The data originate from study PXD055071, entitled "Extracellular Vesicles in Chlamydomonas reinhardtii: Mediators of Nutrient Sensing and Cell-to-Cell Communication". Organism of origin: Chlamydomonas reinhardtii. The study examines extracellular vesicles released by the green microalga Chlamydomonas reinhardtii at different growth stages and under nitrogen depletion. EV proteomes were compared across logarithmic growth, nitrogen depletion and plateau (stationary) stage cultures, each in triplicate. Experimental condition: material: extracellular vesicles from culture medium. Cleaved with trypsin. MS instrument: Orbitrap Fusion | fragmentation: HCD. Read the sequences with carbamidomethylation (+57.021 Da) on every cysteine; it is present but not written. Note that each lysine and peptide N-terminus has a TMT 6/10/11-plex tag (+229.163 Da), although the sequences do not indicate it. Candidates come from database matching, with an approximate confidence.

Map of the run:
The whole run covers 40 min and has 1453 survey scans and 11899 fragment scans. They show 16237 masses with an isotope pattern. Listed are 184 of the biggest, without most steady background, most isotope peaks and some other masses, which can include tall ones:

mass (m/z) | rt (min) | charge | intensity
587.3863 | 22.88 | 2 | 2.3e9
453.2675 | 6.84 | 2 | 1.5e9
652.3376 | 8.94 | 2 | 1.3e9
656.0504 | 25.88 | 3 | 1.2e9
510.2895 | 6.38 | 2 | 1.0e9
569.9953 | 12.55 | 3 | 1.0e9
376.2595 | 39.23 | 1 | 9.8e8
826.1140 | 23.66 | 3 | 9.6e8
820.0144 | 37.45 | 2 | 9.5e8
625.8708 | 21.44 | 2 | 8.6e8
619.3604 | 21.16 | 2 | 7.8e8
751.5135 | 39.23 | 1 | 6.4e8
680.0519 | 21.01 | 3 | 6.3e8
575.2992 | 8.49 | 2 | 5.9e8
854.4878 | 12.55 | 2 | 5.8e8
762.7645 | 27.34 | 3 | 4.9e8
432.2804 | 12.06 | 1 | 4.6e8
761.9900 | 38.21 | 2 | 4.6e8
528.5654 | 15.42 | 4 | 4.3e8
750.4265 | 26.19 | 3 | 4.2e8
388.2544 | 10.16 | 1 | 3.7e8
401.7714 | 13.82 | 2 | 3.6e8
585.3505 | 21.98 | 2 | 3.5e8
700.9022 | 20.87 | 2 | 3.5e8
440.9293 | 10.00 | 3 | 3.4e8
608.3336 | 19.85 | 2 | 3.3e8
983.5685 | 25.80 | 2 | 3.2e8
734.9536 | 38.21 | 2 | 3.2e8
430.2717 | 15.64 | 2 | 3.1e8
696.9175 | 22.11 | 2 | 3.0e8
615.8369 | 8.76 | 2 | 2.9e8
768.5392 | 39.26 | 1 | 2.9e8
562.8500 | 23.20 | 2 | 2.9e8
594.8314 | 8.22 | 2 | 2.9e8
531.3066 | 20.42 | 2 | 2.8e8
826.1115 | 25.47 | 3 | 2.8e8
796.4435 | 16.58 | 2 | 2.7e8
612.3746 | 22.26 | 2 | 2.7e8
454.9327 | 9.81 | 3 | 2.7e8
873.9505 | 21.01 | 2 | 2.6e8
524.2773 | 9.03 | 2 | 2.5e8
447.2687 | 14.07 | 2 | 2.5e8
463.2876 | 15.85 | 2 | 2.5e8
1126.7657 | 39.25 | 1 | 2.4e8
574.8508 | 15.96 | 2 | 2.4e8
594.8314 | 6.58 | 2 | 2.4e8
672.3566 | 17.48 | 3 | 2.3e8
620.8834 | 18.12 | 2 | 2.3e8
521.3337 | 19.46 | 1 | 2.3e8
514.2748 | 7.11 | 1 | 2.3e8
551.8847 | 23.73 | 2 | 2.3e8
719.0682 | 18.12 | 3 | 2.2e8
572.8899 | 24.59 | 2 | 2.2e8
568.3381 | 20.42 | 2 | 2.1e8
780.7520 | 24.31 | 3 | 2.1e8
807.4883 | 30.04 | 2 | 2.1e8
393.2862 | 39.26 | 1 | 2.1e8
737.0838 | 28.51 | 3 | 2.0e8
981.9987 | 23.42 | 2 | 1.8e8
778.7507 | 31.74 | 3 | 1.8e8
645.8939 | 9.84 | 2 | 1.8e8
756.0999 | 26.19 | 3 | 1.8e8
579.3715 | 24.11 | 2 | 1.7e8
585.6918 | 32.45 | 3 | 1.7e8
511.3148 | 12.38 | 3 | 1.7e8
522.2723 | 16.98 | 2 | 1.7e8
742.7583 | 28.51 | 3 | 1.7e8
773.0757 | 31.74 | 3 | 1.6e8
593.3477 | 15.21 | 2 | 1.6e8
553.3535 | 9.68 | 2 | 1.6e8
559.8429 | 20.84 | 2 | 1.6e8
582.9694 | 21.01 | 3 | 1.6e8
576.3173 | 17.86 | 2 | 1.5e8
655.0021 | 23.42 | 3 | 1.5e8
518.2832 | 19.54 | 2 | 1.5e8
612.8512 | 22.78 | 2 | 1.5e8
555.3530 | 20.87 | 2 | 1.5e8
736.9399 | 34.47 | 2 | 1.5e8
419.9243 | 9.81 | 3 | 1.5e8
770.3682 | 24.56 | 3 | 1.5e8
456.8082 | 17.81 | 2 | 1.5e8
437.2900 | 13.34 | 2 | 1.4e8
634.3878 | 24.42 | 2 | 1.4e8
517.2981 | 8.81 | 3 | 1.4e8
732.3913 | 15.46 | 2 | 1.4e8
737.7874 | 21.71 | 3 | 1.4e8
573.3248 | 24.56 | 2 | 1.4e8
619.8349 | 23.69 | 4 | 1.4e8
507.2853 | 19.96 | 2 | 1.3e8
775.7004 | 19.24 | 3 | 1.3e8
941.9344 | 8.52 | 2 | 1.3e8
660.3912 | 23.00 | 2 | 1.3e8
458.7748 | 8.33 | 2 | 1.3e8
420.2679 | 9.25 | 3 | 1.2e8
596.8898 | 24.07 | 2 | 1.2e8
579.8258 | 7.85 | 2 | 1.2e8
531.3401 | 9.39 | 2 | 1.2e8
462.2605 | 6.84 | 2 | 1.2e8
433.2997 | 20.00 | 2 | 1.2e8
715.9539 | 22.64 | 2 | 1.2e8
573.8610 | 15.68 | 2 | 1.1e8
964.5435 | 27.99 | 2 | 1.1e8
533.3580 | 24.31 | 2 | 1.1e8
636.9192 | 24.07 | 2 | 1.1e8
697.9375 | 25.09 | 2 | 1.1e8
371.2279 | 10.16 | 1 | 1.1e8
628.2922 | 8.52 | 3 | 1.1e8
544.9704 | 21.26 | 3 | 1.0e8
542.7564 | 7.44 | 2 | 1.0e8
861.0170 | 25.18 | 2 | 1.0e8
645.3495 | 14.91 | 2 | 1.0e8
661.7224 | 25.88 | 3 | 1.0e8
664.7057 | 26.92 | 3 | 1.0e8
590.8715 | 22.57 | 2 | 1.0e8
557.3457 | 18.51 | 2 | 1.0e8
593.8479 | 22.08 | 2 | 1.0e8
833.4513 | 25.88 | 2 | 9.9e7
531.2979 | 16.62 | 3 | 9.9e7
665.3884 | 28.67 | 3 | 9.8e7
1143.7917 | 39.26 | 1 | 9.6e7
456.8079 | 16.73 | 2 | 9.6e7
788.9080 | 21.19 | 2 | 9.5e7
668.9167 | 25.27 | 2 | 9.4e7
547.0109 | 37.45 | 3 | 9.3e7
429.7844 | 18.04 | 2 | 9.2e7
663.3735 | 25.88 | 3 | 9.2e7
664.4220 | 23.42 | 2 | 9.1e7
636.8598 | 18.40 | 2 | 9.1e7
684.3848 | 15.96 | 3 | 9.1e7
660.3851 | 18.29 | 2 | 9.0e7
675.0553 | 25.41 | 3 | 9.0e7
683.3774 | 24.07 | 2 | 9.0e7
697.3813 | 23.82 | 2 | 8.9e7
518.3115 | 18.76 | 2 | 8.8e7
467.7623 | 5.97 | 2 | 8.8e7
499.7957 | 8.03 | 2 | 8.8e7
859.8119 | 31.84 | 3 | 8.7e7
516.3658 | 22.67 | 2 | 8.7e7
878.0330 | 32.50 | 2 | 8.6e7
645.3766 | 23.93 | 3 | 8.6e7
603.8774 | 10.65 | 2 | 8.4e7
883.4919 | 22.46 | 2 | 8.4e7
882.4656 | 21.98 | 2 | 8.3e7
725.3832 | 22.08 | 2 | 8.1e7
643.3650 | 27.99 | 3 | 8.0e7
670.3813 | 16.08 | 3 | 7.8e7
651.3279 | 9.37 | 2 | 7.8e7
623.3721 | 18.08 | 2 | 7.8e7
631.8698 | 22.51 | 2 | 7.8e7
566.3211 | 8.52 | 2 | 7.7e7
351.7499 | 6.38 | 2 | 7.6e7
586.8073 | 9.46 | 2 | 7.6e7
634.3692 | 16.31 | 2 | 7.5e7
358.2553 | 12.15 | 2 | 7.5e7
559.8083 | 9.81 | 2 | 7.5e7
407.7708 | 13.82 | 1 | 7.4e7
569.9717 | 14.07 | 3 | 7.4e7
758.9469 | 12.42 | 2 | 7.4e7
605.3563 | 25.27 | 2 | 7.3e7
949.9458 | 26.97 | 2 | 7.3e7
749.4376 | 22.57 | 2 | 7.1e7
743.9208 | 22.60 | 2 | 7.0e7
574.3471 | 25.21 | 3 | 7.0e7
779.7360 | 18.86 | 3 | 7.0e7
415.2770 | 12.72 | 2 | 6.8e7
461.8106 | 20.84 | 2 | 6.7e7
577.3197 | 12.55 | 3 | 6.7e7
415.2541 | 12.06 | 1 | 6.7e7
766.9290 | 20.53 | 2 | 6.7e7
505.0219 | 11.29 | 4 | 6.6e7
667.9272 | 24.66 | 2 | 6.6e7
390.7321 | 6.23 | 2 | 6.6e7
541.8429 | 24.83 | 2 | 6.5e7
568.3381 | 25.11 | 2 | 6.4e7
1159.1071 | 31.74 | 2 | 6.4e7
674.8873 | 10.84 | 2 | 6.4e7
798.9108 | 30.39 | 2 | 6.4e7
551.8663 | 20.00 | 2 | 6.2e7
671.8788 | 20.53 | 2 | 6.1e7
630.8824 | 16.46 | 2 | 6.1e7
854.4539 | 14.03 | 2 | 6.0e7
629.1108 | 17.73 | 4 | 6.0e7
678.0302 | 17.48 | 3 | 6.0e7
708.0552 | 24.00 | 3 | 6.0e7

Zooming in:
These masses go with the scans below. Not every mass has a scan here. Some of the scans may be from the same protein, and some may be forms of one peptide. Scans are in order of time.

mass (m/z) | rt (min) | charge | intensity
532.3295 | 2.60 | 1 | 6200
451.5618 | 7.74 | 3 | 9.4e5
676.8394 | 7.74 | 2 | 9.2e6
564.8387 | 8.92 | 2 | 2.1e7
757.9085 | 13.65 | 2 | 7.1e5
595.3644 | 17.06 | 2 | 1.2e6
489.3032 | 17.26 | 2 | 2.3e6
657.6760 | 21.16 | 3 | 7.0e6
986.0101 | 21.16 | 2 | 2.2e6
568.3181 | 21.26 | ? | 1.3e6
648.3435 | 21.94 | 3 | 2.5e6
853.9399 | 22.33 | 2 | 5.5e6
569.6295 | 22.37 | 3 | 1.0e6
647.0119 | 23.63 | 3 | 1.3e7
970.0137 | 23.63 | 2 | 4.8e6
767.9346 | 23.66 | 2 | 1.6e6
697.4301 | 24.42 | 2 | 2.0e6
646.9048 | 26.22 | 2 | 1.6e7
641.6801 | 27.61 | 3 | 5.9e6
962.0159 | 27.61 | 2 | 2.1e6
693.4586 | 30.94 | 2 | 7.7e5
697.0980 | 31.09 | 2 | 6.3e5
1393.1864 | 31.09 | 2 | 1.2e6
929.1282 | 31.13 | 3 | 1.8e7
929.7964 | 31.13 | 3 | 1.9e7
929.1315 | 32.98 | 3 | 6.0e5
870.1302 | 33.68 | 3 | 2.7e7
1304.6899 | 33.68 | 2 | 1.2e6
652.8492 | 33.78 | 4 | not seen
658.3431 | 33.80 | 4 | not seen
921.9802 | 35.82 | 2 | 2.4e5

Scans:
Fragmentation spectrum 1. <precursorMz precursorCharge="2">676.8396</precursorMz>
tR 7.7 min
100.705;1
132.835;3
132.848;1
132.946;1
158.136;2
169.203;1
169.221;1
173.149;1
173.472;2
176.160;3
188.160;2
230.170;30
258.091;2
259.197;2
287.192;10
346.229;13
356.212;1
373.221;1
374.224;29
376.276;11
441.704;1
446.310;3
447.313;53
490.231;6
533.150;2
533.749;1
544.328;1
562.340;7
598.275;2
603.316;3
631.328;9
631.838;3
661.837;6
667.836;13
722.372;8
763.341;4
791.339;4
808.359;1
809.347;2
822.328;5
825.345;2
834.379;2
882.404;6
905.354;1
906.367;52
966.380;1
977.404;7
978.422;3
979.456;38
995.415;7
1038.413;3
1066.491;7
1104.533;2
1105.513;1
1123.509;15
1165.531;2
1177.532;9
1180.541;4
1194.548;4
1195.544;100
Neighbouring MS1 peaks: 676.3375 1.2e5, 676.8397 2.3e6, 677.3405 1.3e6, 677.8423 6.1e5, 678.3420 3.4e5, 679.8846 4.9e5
Match: GSPCCDAK (99%)
Source protein: Pherophorin domain-containing protein (CHLRE_17g710300v5, A0A2K3CPL3)
Fragment ions:
mz,ion
376.276,y1
447.313,y2
562.340,y3
722.372,y4
882.404,y5
441.704,y5(2+)
979.456,y6
490.231,y6(2+)
1066.491,y7
533.749,y7(2+)
287.192,b1
374.224,b2
791.339,b5
906.367,b6
977.404,b7
544.328,y3-H2O
356.212,b2-H2O
259.197,a1
346.229,a2
763.341,a5
667.836,prec-H2O(2+)
258.091,int. PC
533.150,int. PCCD
230.170,intact tag

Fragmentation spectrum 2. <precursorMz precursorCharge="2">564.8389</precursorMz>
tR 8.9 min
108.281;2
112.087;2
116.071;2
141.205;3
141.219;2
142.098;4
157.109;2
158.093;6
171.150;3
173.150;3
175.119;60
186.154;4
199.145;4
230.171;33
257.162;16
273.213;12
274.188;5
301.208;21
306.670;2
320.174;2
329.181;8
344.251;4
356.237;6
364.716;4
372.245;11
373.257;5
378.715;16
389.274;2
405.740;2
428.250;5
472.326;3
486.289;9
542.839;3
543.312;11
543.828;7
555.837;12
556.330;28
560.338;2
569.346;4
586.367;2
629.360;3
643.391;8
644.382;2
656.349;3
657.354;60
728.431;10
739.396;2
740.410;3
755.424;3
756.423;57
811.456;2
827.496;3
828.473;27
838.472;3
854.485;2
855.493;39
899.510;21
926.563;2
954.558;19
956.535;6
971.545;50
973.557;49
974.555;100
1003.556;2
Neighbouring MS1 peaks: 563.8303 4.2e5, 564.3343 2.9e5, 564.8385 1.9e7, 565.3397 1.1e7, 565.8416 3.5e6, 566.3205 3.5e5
Match: AANGNVVVR (99%)
Source protein: FAS1 domain-containing protein (CHLRE_12g492600v5, A8JDR9)
Fragment ions:
mz,ion
175.119,y1
274.188,y2
373.257,y3
472.326,y4
586.367,y5
643.391,y6
828.473,y8
301.208,b1
372.245,b2
486.289,b3
543.312,b4
657.354,b5
756.423,b6
855.493,b7
954.558,b8
157.109,y1-H2O
158.093,y1-NH3
257.162,y2-NH3
569.346,y5-NH3
740.410,y7-NH3
739.396,b6-NH3
838.472,b7-NH3
273.213,a1
344.251,a2
629.360,a5
728.431,a6
827.496,a7
926.563,a8
555.837,prec-H2O(2+)
556.330,prec-NH3(2+)
171.150,int. VV-CO
199.145,int. VV
112.087,immonium R-NH3
230.171,intact tag

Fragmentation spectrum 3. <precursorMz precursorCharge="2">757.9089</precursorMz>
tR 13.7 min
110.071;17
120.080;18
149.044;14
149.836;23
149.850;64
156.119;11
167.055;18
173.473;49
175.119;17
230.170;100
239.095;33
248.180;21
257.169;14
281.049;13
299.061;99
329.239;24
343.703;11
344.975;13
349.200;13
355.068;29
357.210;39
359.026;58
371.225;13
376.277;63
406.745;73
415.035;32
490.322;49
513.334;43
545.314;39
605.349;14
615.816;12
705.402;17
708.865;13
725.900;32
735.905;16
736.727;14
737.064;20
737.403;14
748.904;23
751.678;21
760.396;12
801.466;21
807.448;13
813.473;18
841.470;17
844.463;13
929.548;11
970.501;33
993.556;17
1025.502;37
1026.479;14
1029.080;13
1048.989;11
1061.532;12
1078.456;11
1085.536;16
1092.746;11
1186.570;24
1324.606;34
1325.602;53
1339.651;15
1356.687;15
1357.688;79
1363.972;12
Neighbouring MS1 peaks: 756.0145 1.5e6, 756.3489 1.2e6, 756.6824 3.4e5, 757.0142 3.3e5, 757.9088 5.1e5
Match: VTDYTTDGGK (99%)
Source protein: Sugar phosphate transporter domain-containing protein (CHLRE_12g490050v5, A8ILL9)
Fragment ions:
mz,ion
376.277,y1
490.322,y3
605.349,y4
807.448,y6
970.501,y7
1085.536,y8
1186.570,y9
329.239,b1
545.314,b3
1025.502,b7
748.904,prec-H2O(2+)
230.170,intact tag

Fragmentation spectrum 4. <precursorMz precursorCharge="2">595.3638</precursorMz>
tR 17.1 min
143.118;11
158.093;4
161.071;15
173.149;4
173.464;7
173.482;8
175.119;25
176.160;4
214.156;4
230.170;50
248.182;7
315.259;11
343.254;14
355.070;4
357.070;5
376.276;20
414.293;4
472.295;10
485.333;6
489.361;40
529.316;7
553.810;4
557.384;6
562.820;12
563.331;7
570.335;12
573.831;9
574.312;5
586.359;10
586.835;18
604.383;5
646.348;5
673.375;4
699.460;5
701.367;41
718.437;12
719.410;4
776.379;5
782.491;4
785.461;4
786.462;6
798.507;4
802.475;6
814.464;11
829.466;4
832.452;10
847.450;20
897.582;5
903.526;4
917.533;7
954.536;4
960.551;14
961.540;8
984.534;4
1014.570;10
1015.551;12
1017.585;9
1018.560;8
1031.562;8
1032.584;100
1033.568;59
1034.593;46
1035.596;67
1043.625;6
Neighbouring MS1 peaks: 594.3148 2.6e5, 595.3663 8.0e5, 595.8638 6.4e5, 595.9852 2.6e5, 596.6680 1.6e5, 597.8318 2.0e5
Match: GLEGDLK (55%); or something else (45%)
Source protein: Radial spike protein 8 (RSP8, Q27YU6), if the peptide is right
Fragment ions:
mz,ion
376.276,y1
489.361,y2
604.383,y3
903.526,y6
529.316,b3
701.367,b5
814.464,b6
673.375,a5
586.359,prec-H2O(2+)
230.170,intact tag

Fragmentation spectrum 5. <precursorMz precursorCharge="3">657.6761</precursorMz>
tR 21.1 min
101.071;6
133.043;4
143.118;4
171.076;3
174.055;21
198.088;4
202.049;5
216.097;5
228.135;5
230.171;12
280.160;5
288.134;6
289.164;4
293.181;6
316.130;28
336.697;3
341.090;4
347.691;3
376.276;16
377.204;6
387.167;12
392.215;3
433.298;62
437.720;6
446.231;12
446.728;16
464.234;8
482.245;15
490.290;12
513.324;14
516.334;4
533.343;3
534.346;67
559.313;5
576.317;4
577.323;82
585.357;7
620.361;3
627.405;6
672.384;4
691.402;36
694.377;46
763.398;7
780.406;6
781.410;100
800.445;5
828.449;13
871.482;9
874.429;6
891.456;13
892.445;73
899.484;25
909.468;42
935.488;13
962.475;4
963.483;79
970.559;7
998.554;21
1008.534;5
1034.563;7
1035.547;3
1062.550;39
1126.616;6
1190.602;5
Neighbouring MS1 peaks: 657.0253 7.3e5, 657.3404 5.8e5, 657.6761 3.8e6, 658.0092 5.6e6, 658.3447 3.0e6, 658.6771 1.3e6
Match: M[Oxidation]LSPW[Dioxidation]AVQSCTGK (90%)
Source protein: Pherophorin domain-containing protein (CHLRE_17g710300v5, A0A2K3CPL3)
Fragment ions:
mz,ion
376.276,y1
433.298,y2
534.346,y3
694.377,y4
347.691,y4(2+)
781.410,y5
909.468,y6
1008.534,y7
377.204,b1
490.290,b2
577.323,b3
892.445,b5
963.483,b6
1062.550,b7
1190.602,b8
516.334,y3-H2O
763.398,y5-H2O
891.456,y6-H2O
446.231,y6-H2O(2+)
446.728,y6-NH3(2+)
513.324,b3-CH4SO
559.313,b3-H2O
828.449,b5-CH4SO
874.429,b5-H2O
899.484,b6-CH4SO
998.554,b7-CH4SO
1126.616,b8-CH4SO
935.488,a6
198.088,int. QS-H2O
216.097,int. QS
228.135,int. VQ
288.134,int. PW[Dioxidation]-CO
316.130,int. PW[Dioxidation]
387.167,int. PW[Dioxidation]A
101.071,immonium Q
133.043,immonium C(cam)
230.171,intact tag

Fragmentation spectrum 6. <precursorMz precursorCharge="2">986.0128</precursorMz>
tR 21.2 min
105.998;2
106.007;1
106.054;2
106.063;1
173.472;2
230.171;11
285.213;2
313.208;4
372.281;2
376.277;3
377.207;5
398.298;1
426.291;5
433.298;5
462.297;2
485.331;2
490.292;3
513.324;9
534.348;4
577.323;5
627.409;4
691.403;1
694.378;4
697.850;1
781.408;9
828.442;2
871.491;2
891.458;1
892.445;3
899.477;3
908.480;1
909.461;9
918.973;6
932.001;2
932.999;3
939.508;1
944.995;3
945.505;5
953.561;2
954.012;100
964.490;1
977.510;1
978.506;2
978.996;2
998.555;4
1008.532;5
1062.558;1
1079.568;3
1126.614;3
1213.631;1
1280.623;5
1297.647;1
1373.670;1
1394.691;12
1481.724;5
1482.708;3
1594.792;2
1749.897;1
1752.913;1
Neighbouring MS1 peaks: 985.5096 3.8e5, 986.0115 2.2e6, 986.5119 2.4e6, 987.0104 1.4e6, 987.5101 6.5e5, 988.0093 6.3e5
Same neutral mass as scan 5, in a different charge state and at about the same time. The peaks in common include scan 5's b7, y1, y2, y3, y4, y5, y6 and y7.
Match: M[Oxidation]LSPW[Dioxidation]AVQSCTGK (90%)
Source protein: Pherophorin domain-containing protein (CHLRE_17g710300v5, A0A2K3CPL3)
Fragment ions:
mz,ion
376.277,y1
433.298,y2
534.348,y3
694.378,y4
781.408,y5
909.461,y6
1008.532,y7
1079.568,y8
1297.647,y9
1394.691,y10
697.850,y10(2+)
1481.724,y11
1594.792,y12
377.207,b1
490.292,b2
577.323,b3
892.445,b5
1062.558,b7
891.458,y6-H2O
1280.623,y9-NH3
426.291,b2-CH4SO
513.324,b3-CH4SO
828.442,b5-CH4SO
899.477,b6-CH4SO
998.555,b7-CH4SO
1126.614,b8-CH4SO
1373.670,b10-CH4SO
462.297,a2
954.012,prec-CH4SO(2+)
977.510,prec-NH3(2+)
230.171,intact tag

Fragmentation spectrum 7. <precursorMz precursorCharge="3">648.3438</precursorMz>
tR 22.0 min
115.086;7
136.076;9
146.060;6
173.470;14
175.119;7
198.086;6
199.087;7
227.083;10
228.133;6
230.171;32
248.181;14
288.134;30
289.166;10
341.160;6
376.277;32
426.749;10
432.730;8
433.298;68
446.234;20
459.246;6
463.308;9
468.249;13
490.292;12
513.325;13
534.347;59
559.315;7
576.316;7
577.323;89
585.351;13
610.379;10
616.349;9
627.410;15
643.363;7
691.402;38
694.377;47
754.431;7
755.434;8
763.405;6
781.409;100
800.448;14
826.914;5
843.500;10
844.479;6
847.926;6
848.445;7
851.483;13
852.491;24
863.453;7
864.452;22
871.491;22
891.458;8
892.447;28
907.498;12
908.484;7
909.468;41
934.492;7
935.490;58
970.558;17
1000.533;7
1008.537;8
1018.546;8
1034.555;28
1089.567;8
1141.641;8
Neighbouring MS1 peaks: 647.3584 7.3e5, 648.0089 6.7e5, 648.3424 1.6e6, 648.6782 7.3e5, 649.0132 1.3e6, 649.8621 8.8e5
Relative to scan 5, this peptide measures about 28.00 Da lighter. Shared peaks include scan 5's b3, y1, y2, y3, y4, y5, y6 and y7. Shifted by that mass: that scan's b5 to 864.452, b6 to 935.490, b7 to 1034.555.
Match: M[Oxidation]LSPW[Trp->Kynurenin]AVQSCTGK (90%)
Source protein: Pherophorin domain-containing protein (CHLRE_17g710300v5, A0A2K3CPL3)
Fragment ions:
mz,ion
376.277,y1
433.298,y2
534.347,y3
694.377,y4
781.409,y5
909.468,y6
1008.537,y7
490.292,b2
577.323,b3
864.452,b5
935.490,b6
1034.555,b7
763.405,y5-H2O
891.458,y6-H2O
892.447,y6-NH3
446.234,y6-H2O(2+)
513.325,b3-CH4SO
559.315,b3-H2O
610.379,b4-CH4SO
800.448,b5-CH4SO
871.491,b6-CH4SO
970.558,b7-CH4SO
907.498,a6
228.133,int. VQ
288.134,int. PW[Trp->Kynurenin]
230.171,intact tag

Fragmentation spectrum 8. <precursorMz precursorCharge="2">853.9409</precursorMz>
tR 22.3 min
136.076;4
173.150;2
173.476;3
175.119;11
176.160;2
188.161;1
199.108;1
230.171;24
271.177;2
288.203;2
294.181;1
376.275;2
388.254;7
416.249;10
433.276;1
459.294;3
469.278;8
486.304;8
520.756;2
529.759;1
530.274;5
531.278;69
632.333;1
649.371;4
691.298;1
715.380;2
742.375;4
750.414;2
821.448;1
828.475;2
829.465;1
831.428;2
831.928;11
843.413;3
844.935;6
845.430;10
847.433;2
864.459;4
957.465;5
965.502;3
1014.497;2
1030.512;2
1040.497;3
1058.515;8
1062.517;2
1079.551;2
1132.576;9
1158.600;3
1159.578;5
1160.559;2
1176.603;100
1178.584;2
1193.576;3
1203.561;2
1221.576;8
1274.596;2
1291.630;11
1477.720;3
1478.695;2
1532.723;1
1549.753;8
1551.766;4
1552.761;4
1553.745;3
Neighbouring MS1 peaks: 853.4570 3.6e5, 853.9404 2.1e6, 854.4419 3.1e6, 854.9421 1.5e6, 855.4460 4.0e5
Match: WDPNTNTYPTLR (99%)
Source protein: Pherophorin domain-containing protein (CHLRE_17g710300v5, A0A2K3CPL3)
Fragment ions:
mz,ion
175.119,y1
288.203,y2
486.304,y4
649.371,y5
750.414,y6
864.459,y7
965.502,y8
1079.551,y9
1176.603,y10
1291.630,y11
416.249,b1
531.278,b2
742.375,b4
843.413,b5
957.465,b6
1058.515,b7
1221.576,b8
271.177,y2-NH3
469.278,y4-NH3
847.433,y7-NH3
1062.517,y9-NH3
1158.600,y10-H2O
1159.578,y10-NH3
1274.596,y11-NH3
1040.497,b7-H2O
1203.561,b8-H2O
388.254,a1
1030.512,a7
1193.576,a8
844.935,prec-H2O(2+)
845.430,prec-NH3(2+)
199.108,int. PT
136.076,immonium Y
230.171,intact tag

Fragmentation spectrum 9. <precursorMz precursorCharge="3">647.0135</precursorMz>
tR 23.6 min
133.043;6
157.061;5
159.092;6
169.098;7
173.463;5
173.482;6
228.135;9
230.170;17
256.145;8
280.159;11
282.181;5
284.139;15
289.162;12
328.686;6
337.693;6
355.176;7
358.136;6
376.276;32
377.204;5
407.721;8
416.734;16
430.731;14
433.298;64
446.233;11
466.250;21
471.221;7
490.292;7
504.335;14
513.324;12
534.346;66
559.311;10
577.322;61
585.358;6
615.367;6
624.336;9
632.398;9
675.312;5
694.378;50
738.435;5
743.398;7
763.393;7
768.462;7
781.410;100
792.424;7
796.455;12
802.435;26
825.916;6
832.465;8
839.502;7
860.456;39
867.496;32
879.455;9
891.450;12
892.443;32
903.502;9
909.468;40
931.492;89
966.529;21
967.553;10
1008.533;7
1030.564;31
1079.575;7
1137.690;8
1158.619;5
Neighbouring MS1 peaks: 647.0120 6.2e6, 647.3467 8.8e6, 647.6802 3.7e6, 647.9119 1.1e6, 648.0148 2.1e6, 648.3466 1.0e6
Compared with scan 7, the neutral mass is about 3.99 Da lighter. Shared peaks include that scan's b3, y1, y2, y3, y4, y5, y6 and y7. Shifted by that mass: scan 7's b5 to 860.456, b6 to 931.492, b7 to 1030.564.
Match: M[Oxidation]LSPWAVQSCTGK (99%)
Source protein: Pherophorin domain-containing protein (CHLRE_17g710300v5, A0A2K3CPL3)
Fragment ions:
mz,ion
376.276,y1
433.298,y2
534.346,y3
694.378,y4
781.410,y5
909.468,y6
1008.533,y7
1079.575,y8
377.204,b1
490.292,b2
577.322,b3
860.456,b5
931.492,b6
1030.564,b7
1158.619,b8
763.393,y5-H2O
891.450,y6-H2O
892.443,y6-NH3
446.233,y6-H2O(2+)
513.324,b3-CH4SO
559.311,b3-H2O
796.455,b5-CH4SO
867.496,b6-CH4SO
832.465,a5
903.502,a6
228.135,int. VQ
256.145,int. PW-CO
284.139,int. PW
355.176,int. PWA
133.043,immonium C(cam)
159.092,immonium W
230.170,intact tag

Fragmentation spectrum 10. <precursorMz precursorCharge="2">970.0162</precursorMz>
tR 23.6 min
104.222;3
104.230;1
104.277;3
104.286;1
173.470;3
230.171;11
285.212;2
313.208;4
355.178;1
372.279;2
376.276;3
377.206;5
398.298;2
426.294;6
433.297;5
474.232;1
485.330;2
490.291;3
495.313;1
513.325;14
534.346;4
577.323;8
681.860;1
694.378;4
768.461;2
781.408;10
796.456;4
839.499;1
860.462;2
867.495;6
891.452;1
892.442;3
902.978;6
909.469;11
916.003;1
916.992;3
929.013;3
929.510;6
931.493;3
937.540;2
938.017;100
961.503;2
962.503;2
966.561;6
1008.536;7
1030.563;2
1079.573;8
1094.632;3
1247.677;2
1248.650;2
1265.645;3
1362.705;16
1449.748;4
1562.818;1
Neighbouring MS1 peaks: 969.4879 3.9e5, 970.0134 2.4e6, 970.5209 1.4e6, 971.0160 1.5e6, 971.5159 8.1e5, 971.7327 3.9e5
The same neutral mass as scan 9, in a different charge state and at about the same time. Recurring here: scan 9's y1, y2, y3, y4, y5, y6, y7 and y8.
Match: M[Oxidation]LSPWAVQSCTGK (99%)
Source protein: Pherophorin domain-containing protein (CHLRE_17g710300v5, A0A2K3CPL3)
Fragment ions:
mz,ion
376.276,y1
433.297,y2
534.346,y3
694.378,y4
781.408,y5
909.469,y6
1008.536,y7
1079.573,y8
1265.645,y9
1362.705,y10
681.860,y10(2+)
1449.748,y11
1562.818,y12
377.206,b1
490.291,b2
577.323,b3
860.462,b5
931.493,b6
1030.563,b7
891.452,y6-H2O
892.442,y6-NH3
426.294,b2-CH4SO
513.325,b3-CH4SO
796.456,b5-CH4SO
867.495,b6-CH4SO
966.561,b7-CH4SO
938.017,prec-CH4SO(2+)
961.503,prec-NH3(2+)
355.178,int. PWA
230.171,intact tag

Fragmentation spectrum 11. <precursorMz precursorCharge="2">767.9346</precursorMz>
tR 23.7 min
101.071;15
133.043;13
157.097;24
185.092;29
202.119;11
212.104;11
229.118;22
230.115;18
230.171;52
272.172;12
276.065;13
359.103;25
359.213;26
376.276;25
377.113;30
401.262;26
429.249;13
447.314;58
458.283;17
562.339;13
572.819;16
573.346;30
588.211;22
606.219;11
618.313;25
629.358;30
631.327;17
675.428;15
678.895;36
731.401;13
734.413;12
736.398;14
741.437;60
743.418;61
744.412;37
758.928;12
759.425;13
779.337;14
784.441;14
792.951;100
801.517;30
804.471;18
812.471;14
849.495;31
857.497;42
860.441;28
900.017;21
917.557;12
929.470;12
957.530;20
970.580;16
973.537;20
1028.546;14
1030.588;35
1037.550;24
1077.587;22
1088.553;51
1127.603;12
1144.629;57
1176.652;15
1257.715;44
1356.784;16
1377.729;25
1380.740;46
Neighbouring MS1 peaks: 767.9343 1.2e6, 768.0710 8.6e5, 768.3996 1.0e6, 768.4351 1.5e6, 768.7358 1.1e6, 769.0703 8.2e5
Match: EVCIELDAK (99%)
Source protein: Pherophorin domain-containing protein (CHLRE_17g710300v5, A0A2K3CPL3)
Fragment ions:
mz,ion
376.276,y1
447.314,y2
562.339,y3
675.428,y4
804.471,y5
917.557,y6
1077.587,y7
1176.652,y8
359.213,b1
458.283,b2
618.313,b3
731.401,b4
860.441,b5
973.537,b6
1088.553,b7
758.928,prec-H2O(2+)
759.425,prec-NH3(2+)
133.043,immonium C(cam)
230.171,intact tag

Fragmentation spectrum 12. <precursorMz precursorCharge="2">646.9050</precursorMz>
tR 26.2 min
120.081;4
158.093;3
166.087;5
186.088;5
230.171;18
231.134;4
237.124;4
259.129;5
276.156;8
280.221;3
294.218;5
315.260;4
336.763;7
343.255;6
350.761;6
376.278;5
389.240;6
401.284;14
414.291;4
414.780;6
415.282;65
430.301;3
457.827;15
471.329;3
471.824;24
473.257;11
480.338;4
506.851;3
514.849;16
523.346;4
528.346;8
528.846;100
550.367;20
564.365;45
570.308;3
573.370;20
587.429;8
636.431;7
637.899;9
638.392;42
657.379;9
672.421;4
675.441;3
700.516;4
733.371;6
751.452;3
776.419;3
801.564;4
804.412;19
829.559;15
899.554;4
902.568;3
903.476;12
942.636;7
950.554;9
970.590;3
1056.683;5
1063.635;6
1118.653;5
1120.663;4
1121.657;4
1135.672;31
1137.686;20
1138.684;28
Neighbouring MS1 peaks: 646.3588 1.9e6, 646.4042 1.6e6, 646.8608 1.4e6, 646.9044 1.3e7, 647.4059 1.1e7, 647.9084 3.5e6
Match: IAQDIFK (90%)
Source protein: methionine--tRNA ligase (CHLRE_02g087950v5, A0A2K3E124)
Fragment ions:
mz,ion
376.278,y1
523.346,y2
636.431,y3
751.452,y4
950.554,y6
343.255,b1
414.291,b2
657.379,b4
315.260,a1
637.899,prec-H2O(2+)
638.392,prec-NH3(2+)
120.081,immonium F
230.171,intact tag

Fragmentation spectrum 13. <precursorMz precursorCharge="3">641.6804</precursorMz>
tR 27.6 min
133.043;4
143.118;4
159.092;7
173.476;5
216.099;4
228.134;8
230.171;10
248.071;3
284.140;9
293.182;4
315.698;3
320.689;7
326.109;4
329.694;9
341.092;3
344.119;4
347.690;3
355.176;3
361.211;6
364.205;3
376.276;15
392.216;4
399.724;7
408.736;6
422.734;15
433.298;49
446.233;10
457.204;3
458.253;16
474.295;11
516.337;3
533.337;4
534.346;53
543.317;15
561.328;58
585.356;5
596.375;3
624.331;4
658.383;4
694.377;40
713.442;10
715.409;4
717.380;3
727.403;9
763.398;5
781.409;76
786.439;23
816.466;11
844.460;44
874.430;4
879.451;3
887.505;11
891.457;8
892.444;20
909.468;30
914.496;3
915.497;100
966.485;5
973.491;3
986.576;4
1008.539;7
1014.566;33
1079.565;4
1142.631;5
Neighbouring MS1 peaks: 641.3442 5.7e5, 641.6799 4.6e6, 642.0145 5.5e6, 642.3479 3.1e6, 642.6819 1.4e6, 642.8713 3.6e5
Against scan 10, the neutral mass is about 16.00 Da lighter. The peaks in common include scan 10's y1, y2, y3, y4, y5, y6, y7 and y8. Shifted by that mass: that scan's b1 to 361.211, b2 to 474.295, b3 to 561.328, b5 to 844.460, b6 to 915.497.
Match: MLSPWAVQSCTGK (99%)
Source protein: Pherophorin domain-containing protein (CHLRE_17g710300v5, A0A2K3CPL3)
Fragment ions:
mz,ion
376.276,y1
433.298,y2
534.346,y3
694.377,y4
347.690,y4(2+)
781.409,y5
909.468,y6
1008.539,y7
1079.565,y8
361.211,b1
474.295,b2
561.328,b3
658.383,b4
844.460,b5
915.497,b6
1014.566,b7
1142.631,b8
516.337,y3-H2O
763.398,y5-H2O
891.457,y6-H2O
892.444,y6-NH3
446.233,y6-H2O(2+)
624.331,y9-H2O(2+)
543.317,b3-H2O
533.337,a3
816.466,a5
887.505,a6
986.576,a7
216.099,int. QS
228.134,int. VQ
248.071,int. SC
284.140,int. PW
355.176,int. PWA
133.043,immonium C(cam)
159.092,immonium W
230.171,intact tag

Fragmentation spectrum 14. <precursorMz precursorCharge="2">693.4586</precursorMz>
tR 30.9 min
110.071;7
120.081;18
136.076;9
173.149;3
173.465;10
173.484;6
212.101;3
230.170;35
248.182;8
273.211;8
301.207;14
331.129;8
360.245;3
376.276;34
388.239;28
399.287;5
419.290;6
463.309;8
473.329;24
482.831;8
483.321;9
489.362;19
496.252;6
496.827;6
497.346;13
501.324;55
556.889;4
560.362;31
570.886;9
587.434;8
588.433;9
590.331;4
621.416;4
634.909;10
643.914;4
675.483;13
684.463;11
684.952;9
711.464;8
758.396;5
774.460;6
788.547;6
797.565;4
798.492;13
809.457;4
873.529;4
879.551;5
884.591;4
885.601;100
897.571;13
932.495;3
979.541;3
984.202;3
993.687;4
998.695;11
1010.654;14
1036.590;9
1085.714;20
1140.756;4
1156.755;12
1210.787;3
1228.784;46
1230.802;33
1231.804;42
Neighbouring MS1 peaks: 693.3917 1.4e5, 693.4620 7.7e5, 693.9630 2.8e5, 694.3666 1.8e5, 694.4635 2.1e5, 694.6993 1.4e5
Match: ASLPLSVLK (99%)
Source protein: methionine--tRNA ligase (CHLRE_02g087950v5, A0A2K3E124)
Fragment ions:
mz,ion
376.276,y1
489.362,y2
588.433,y3
788.547,y5
885.601,y6
998.695,y7
1085.714,y8
301.207,b1
388.239,b2
501.324,b3
711.464,b5
798.492,b6
897.571,b7
1010.654,b8
483.321,b3-H2O
879.551,b7-H2O
273.211,a1
360.245,a2
473.329,a3
684.463,prec-H2O(2+)
684.952,prec-NH3(2+)
230.170,intact tag

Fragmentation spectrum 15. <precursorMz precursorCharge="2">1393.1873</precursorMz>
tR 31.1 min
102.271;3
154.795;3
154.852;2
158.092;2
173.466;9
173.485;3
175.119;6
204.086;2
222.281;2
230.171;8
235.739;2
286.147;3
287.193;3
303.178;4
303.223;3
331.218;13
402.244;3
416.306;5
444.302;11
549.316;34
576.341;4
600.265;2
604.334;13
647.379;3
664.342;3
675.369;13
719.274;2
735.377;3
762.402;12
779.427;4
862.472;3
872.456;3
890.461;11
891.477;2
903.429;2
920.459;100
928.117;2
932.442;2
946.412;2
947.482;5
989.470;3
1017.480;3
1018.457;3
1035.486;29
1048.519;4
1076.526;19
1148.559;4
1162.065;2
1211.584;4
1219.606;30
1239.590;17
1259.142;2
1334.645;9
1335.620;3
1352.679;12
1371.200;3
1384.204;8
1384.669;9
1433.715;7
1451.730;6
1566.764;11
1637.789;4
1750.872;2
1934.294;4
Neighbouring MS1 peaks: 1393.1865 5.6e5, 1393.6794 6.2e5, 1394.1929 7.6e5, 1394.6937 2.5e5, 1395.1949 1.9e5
Match: TICASQGEYIVDALN[Deamidated]GQADFVGAR (99%)
Source protein: Pherophorin domain-containing protein (CHLRE_17g710300v5, A0A2K3CPL3)
Fragment ions:
mz,ion
175.119,y1
303.178,y3
402.244,y4
549.316,y5
664.342,y6
735.377,y7
920.459,y9
1035.486,y10
1148.559,y11
1219.606,y12
1334.645,y13
1433.715,y14
331.218,b1
444.302,b2
604.334,b3
675.369,b4
762.402,b5
890.461,b6
947.482,b7
1076.526,b8
1239.590,b9
1352.679,b10
1451.730,b11
1566.764,b12
1637.789,b13
1750.872,b14
158.092,y1-NH3
286.147,y3-NH3
903.429,y9-NH3
1017.480,y10-H2O
1018.457,y10-NH3
872.456,b6-H2O
303.223,a1
416.306,a2
576.341,a3
647.379,a4
1384.669,prec-NH3(2+)
230.171,intact tag

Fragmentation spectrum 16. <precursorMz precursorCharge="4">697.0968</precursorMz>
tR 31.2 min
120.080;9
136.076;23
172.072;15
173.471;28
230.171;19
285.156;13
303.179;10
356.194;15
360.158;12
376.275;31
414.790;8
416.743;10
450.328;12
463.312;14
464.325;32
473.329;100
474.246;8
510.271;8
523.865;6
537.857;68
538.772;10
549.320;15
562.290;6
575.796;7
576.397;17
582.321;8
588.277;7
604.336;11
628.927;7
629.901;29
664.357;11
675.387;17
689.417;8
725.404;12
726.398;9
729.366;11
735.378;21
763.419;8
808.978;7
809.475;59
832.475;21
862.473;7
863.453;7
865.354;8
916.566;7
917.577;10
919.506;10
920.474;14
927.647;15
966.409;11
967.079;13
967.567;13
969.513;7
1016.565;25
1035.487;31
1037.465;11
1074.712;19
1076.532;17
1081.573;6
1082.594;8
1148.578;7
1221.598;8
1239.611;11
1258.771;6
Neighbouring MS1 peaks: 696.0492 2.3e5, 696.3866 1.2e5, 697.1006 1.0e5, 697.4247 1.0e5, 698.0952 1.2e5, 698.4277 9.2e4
Same neutral mass as scan 15, in a different charge state and at about the same time. Shared peaks include that scan's b9, y3, y5, y6, y7, y9, y10 and y11.
Match: TICASQGEYIVDALN[Deamidated]GQADFVGAR (90%)
Source protein: Pherophorin domain-containing protein (CHLRE_17g710300v5, A0A2K3CPL3)
Fragment ions:
mz,ion
303.179,y3
549.320,y5
664.357,y6
735.378,y7
863.453,y8
920.474,y9
1035.487,y10
1148.578,y11
604.336,b3
675.387,b4
1076.532,b8
1239.611,b9
1221.598,b9-H2O
120.080,immonium F
136.076,immonium Y
230.171,intact tag

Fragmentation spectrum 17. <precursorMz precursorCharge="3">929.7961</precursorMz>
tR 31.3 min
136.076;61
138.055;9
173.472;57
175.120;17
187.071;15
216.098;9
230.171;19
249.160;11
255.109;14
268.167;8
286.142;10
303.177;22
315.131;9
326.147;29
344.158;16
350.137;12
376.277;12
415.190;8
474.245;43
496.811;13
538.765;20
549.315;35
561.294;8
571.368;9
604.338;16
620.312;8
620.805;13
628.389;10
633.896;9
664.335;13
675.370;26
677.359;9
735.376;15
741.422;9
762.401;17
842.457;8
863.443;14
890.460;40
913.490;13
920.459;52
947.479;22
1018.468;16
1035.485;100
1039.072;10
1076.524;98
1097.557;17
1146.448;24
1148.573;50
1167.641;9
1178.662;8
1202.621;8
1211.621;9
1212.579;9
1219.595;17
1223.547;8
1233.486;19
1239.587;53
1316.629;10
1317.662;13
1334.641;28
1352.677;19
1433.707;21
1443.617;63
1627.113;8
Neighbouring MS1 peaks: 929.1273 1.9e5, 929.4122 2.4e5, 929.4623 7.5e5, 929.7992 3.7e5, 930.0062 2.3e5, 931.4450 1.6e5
Match: TICASQGEYIVDALN[Deamidated]GQADFVGAR picked at isotope +2 (90%)
Source protein: Pherophorin domain-containing protein (CHLRE_17g710300v5, A0A2K3CPL3)
Fragment ions:
mz,ion
175.120,y1
303.177,y3
549.315,y5
664.335,y6
735.376,y7
863.443,y8
920.459,y9
1035.485,y10
1148.573,y11
1219.595,y12
1334.641,y13
1433.707,y14
604.338,b3
675.370,b4
762.401,b5
890.460,b6
947.479,b7
1076.524,b8
1239.587,b9
1352.677,b10
1018.468,y10-NH3
1316.629,y13-H2O
187.071,int. GE
216.098,int. SQ
286.142,int. VDA
315.131,int. QGE
344.158,int. ASQG
350.137,int. GEY
136.076,immonium Y
230.171,intact tag

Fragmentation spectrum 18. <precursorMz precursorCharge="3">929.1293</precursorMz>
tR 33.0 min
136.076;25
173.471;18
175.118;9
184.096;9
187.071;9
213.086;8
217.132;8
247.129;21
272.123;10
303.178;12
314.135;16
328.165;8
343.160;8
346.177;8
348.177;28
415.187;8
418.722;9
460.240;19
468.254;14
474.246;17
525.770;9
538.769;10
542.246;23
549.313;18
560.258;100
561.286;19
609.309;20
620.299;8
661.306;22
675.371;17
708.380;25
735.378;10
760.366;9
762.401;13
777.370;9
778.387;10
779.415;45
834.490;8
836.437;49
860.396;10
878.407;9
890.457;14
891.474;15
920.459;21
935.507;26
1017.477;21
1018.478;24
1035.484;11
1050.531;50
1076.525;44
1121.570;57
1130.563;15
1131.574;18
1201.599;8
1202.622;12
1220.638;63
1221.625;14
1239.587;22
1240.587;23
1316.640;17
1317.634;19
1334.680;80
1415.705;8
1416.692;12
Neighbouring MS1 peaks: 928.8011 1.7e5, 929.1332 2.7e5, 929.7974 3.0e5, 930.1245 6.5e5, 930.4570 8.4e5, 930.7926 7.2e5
The same neutral mass as scan 15, in a different charge state, but 2 min later. Recurring here: scan 15's b8, b9, y1, y3, y5, y7, y9 and y10.
Match: TICASQGEYIVDALN[Deamidated]GQADFVGAR (85%); or something else (15%)
Source protein: Pherophorin domain-containing protein (CHLRE_17g710300v5, A0A2K3CPL3)
Fragment ions:
mz,ion
175.118,y1
303.178,y3
549.313,y5
735.378,y7
920.459,y9
1035.484,y10
675.371,b4
762.401,b5
890.457,b6
1076.525,b8
1239.587,b9
1017.477,y10-H2O
1130.563,y11-H2O
1201.599,y12-H2O
136.076,immonium Y
1018.478,y10-H2O+i
1131.574,y11-H2O+i
1240.587,b9+i

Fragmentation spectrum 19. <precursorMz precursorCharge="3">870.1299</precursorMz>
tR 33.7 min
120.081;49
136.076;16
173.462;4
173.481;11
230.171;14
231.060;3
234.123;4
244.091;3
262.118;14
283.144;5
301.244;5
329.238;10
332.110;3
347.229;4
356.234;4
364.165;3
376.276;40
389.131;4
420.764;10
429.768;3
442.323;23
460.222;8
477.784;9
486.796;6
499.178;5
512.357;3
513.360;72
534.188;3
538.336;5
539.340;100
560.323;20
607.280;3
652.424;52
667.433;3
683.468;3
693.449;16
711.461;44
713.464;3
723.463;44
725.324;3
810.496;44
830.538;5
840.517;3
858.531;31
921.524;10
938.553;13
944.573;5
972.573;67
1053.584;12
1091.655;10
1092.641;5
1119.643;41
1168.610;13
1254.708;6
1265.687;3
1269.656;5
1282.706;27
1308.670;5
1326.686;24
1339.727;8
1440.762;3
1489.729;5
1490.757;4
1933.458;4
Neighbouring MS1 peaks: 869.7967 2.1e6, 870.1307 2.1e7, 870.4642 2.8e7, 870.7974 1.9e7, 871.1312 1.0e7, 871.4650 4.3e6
Match: VLAPTFNFYGTDDQSAIYK (99%)
Source protein: Pherophorin domain-containing protein (CHLRE_17g710300v5, A0A2K3CPL3)
Fragment ions:
mz,ion
376.276,y1
539.340,y2
652.424,y3
723.463,y4
810.496,y5
938.553,y6
1053.584,y7
1168.610,y8
1269.656,y9
1326.686,y10
1489.729,y11
329.238,b1
442.323,b2
513.360,b3
711.461,b5
858.531,b6
972.573,b7
1119.643,b8
1282.706,b9
1339.727,b10
1440.762,b11
921.524,y6-NH3
1308.670,y10-H2O
693.449,b5-H2O
840.517,b6-H2O
1265.687,b9-NH3
301.244,a1
683.468,a5
830.538,a6
944.573,a7
1091.655,a8
1254.708,a9
231.060,int. DD
234.123,int. FN-CO
244.091,int. DQ
262.118,int. FN
332.110,int. TDD
389.131,int. GTDD
460.222,int. PTFN
120.081,immonium F
136.076,immonium Y
230.171,intact tag

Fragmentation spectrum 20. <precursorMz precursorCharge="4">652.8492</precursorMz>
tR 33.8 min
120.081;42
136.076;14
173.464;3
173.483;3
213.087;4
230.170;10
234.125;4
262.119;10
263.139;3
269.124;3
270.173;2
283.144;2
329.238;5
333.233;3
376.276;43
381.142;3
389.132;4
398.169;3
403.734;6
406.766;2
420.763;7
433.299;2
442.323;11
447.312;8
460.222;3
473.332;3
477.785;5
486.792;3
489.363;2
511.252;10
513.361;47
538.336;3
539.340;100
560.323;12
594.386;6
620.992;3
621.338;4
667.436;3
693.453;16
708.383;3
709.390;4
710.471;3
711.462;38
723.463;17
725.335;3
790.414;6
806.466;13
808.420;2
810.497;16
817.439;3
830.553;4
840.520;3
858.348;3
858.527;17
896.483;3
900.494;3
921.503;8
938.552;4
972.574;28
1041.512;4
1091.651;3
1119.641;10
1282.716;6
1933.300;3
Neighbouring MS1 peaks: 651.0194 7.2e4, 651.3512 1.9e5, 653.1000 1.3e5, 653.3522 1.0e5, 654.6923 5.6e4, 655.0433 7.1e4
Same neutral mass as scan 19, at another charge and at about the same time. Recurring here: that scan's b7, b8, b9, y1, y2, y4, y5 and y6.
Match: VLAPTFNFYGTDDQSAIYK (99%)
Source protein: Pherophorin domain-containing protein (CHLRE_17g710300v5, A0A2K3CPL3)
Fragment ions:
mz,ion
376.276,y1
539.340,y2
270.173,y2(2+)
723.463,y4
810.497,y5
938.552,y6
329.238,b1
442.323,b2
513.361,b3
711.462,b5
858.527,b6
972.574,b7
1119.641,b8
1282.716,b9
693.453,b5-H2O
840.520,b6-H2O
1091.651,a8
234.125,int. FN-CO
262.119,int. FN
389.132,int. GTDD
460.222,int. PTFN
120.081,immonium F
136.076,immonium Y
230.170,intact tag

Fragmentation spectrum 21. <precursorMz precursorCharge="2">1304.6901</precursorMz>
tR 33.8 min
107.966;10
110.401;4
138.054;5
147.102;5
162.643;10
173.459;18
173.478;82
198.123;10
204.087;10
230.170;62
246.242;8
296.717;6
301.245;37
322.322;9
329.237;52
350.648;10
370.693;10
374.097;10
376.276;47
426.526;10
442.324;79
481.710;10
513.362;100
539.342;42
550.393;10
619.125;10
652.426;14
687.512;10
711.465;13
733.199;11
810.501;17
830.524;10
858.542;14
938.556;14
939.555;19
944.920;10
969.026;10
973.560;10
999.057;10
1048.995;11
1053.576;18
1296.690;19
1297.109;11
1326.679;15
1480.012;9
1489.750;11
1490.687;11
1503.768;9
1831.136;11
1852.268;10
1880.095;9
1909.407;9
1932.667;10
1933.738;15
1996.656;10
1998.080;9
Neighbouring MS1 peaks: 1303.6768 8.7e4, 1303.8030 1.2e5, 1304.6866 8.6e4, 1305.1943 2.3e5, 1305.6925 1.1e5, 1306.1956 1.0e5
Same neutral mass as scan 20, in a different charge state and at about the same time. Shared peaks include scan 20's b2, b3, b5, b6, y1, y2, y5 and y6.
Match: VLAPTFNFYGTDDQSAIYK (99%)
Source protein: Pherophorin domain-containing protein (CHLRE_17g710300v5, A0A2K3CPL3)
Fragment ions:
mz,ion
376.276,y1
539.342,y2
652.426,y3
810.501,y5
938.556,y6
1053.576,y7
1326.679,y10
1489.750,y11
329.237,b1
442.324,b2
513.362,b3
711.465,b5
858.542,b6
301.245,a1
230.170,intact tag

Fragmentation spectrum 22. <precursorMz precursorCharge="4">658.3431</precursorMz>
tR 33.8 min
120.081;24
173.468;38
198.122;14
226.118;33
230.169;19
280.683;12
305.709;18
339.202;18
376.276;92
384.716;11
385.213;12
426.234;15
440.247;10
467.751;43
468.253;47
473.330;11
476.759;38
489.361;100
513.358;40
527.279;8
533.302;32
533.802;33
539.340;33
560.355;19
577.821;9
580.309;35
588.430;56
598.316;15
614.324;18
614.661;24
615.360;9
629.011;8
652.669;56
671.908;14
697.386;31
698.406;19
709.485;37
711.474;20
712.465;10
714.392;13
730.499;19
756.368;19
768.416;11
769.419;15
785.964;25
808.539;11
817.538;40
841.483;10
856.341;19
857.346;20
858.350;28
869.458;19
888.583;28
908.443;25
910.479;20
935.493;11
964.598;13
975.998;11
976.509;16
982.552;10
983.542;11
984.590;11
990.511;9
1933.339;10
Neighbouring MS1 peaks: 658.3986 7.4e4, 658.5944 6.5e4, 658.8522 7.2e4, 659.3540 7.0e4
Match: VLAPTFNFYGTDDQSAIYK and a sodium ion in place of a proton (+21.982 Da), position not fixed by the fragments (40%); or something else (60%)
Source protein: Pherophorin domain-containing protein (CHLRE_17g710300v5, A0A2K3CPL3), if the peptide is right
Fragment ions:
mz,ion
376.276,y1
539.340,y2
756.368,y11(2+)
513.358,b3
711.474,b5
120.081,immonium F
230.169,intact tag

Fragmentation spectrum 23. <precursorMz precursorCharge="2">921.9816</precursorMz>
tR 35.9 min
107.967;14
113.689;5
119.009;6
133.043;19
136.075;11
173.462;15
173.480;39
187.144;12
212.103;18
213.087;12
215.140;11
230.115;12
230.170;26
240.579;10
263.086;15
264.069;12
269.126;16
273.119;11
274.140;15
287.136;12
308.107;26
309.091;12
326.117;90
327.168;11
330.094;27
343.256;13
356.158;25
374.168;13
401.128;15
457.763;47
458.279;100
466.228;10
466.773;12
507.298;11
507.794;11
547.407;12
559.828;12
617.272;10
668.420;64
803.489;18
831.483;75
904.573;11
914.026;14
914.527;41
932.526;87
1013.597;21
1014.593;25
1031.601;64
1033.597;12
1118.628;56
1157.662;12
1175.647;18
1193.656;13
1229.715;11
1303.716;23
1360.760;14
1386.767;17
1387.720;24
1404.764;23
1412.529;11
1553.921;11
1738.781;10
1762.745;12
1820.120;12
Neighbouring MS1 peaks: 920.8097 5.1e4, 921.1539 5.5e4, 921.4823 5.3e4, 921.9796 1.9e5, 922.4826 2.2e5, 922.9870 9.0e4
Match: LDPLYTVSGQTICF (99%)
Source protein: Pherophorin domain-containing protein (CHLRE_17g710300v5, A0A2K3CPL3)
Fragment ions:
mz,ion
326.117,y2
343.256,b1
458.279,b2
668.420,b4
831.483,b5
932.526,b6
1031.601,b7
1118.628,b8
1175.647,b9
1303.716,b10
1404.764,b11
308.107,y2-H2O
914.527,b6-H2O
1013.597,b7-H2O
1157.662,b9-H2O
1386.767,b11-H2O
1387.720,b11-NH3
803.489,a5
187.144,int. TI-CO
212.103,int. QT-H2O
213.087,int. DP
215.140,int. TI
230.115,int. QT
269.126,int. GQT-H2O
273.119,int. SGQ
287.136,int. GQT
374.168,int. SGQT
133.043,immonium C(cam)
136.075,immonium Y
230.170,intact tag
1014.593,b7-H2O+i

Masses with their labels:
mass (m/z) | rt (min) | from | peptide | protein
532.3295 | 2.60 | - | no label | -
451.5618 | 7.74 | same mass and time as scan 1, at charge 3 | GSPCCDAK | Pherophorin domain-containing protein (A0A2K3CPL3)
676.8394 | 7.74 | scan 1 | GSPCCDAK | Pherophorin domain-containing protein (A0A2K3CPL3)
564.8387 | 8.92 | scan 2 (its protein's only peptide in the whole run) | AANGNVVVR | FAS1 domain-containing protein (A8JDR9) (rests on one peptide)
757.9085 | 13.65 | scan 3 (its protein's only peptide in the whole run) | VTDYTTDGGK | Sugar phosphate transporter domain-containing protein (A8ILL9) (rests on one peptide)
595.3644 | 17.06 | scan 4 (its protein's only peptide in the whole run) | GLEGDLK (uncertain) | RSP8, if the peptide is right (rests on one peptide)
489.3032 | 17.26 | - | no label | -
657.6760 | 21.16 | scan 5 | M[Oxidation]LSPW[Dioxidation]AVQSCTGK | Pherophorin domain-containing protein (A0A2K3CPL3)
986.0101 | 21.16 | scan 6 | M[Oxidation]LSPW[Dioxidation]AVQSCTGK | Pherophorin domain-containing protein (A0A2K3CPL3)
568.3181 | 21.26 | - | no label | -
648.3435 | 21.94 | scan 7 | M[Oxidation]LSPW[Trp->Kynurenin]AVQSCTGK | Pherophorin domain-containing protein (A0A2K3CPL3)
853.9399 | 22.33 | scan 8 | WDPNTNTYPTLR | Pherophorin domain-containing protein (A0A2K3CPL3)
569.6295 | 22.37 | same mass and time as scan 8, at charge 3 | WDPNTNTYPTLR | Pherophorin domain-containing protein (A0A2K3CPL3)
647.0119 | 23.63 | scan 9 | M[Oxidation]LSPWAVQSCTGK | Pherophorin domain-containing protein (A0A2K3CPL3)
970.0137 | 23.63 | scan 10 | M[Oxidation]LSPWAVQSCTGK | Pherophorin domain-containing protein (A0A2K3CPL3)
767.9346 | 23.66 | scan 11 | EVCIELDAK | Pherophorin domain-containing protein (A0A2K3CPL3)
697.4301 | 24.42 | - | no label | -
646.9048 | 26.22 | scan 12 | IAQDIFK | methionine--tRNA ligase (A0A2K3E124)
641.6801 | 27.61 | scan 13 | MLSPWAVQSCTGK | Pherophorin domain-containing protein (A0A2K3CPL3)
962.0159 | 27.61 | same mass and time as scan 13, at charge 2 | MLSPWAVQSCTGK | Pherophorin domain-containing protein (A0A2K3CPL3)
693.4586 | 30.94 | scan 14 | ASLPLSVLK | methionine--tRNA ligase (A0A2K3E124)
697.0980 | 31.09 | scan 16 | TICASQGEYIVDALN[Deamidated]GQADFVGAR | Pherophorin domain-containing protein (A0A2K3CPL3)
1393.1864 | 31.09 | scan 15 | TICASQGEYIVDALN[Deamidated]GQADFVGAR | Pherophorin domain-containing protein (A0A2K3CPL3)
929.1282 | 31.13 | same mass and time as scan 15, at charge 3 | TICASQGEYIVDALN[Deamidated]GQADFVGAR | Pherophorin domain-containing protein (A0A2K3CPL3)
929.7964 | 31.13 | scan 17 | TICASQGEYIVDALN[Deamidated]GQADFVGAR picked at isotope +2 | Pherophorin domain-containing protein (A0A2K3CPL3)
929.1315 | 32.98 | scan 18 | TICASQGEYIVDALN[Deamidated]GQADFVGAR | Pherophorin domain-containing protein (A0A2K3CPL3)
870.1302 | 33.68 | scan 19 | VLAPTFNFYGTDDQSAIYK | Pherophorin domain-containing protein (A0A2K3CPL3)
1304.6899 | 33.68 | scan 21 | VLAPTFNFYGTDDQSAIYK | Pherophorin domain-containing protein (A0A2K3CPL3)
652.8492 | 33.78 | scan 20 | VLAPTFNFYGTDDQSAIYK | Pherophorin domain-containing protein (A0A2K3CPL3)
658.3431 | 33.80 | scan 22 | VLAPTFNFYGTDDQSAIYK, carrying a sodium ion in place of a proton (+21.982 Da) at an undetermined site (only a guess) | Pherophorin domain-containing protein (A0A2K3CPL3), if the peptide is right
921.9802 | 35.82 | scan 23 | LDPLYTVSGQTICF | Pherophorin domain-containing protein (A0A2K3CPL3)

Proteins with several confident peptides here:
- Scans 1, 5, 6, 7, 8, 9, 10, 11, 13, 15, 16, 17, 18, 19, 20, 21 and 23: 7 peptides of Pherophorin domain-containing protein (CHLRE_17g710300v5, A0A2K3CPL3). These scans cover residues 75-88, 99-106, 135-153, 322-370 and 711-719 of its 763 residues. Scan 22 may belong here too.
- Scans 12 and 14: 2 peptides of methionine--tRNA ligase (CHLRE_02g087950v5, A0A2K3E124). These scans cover residues 75-83 and 301-307 of its 976 residues.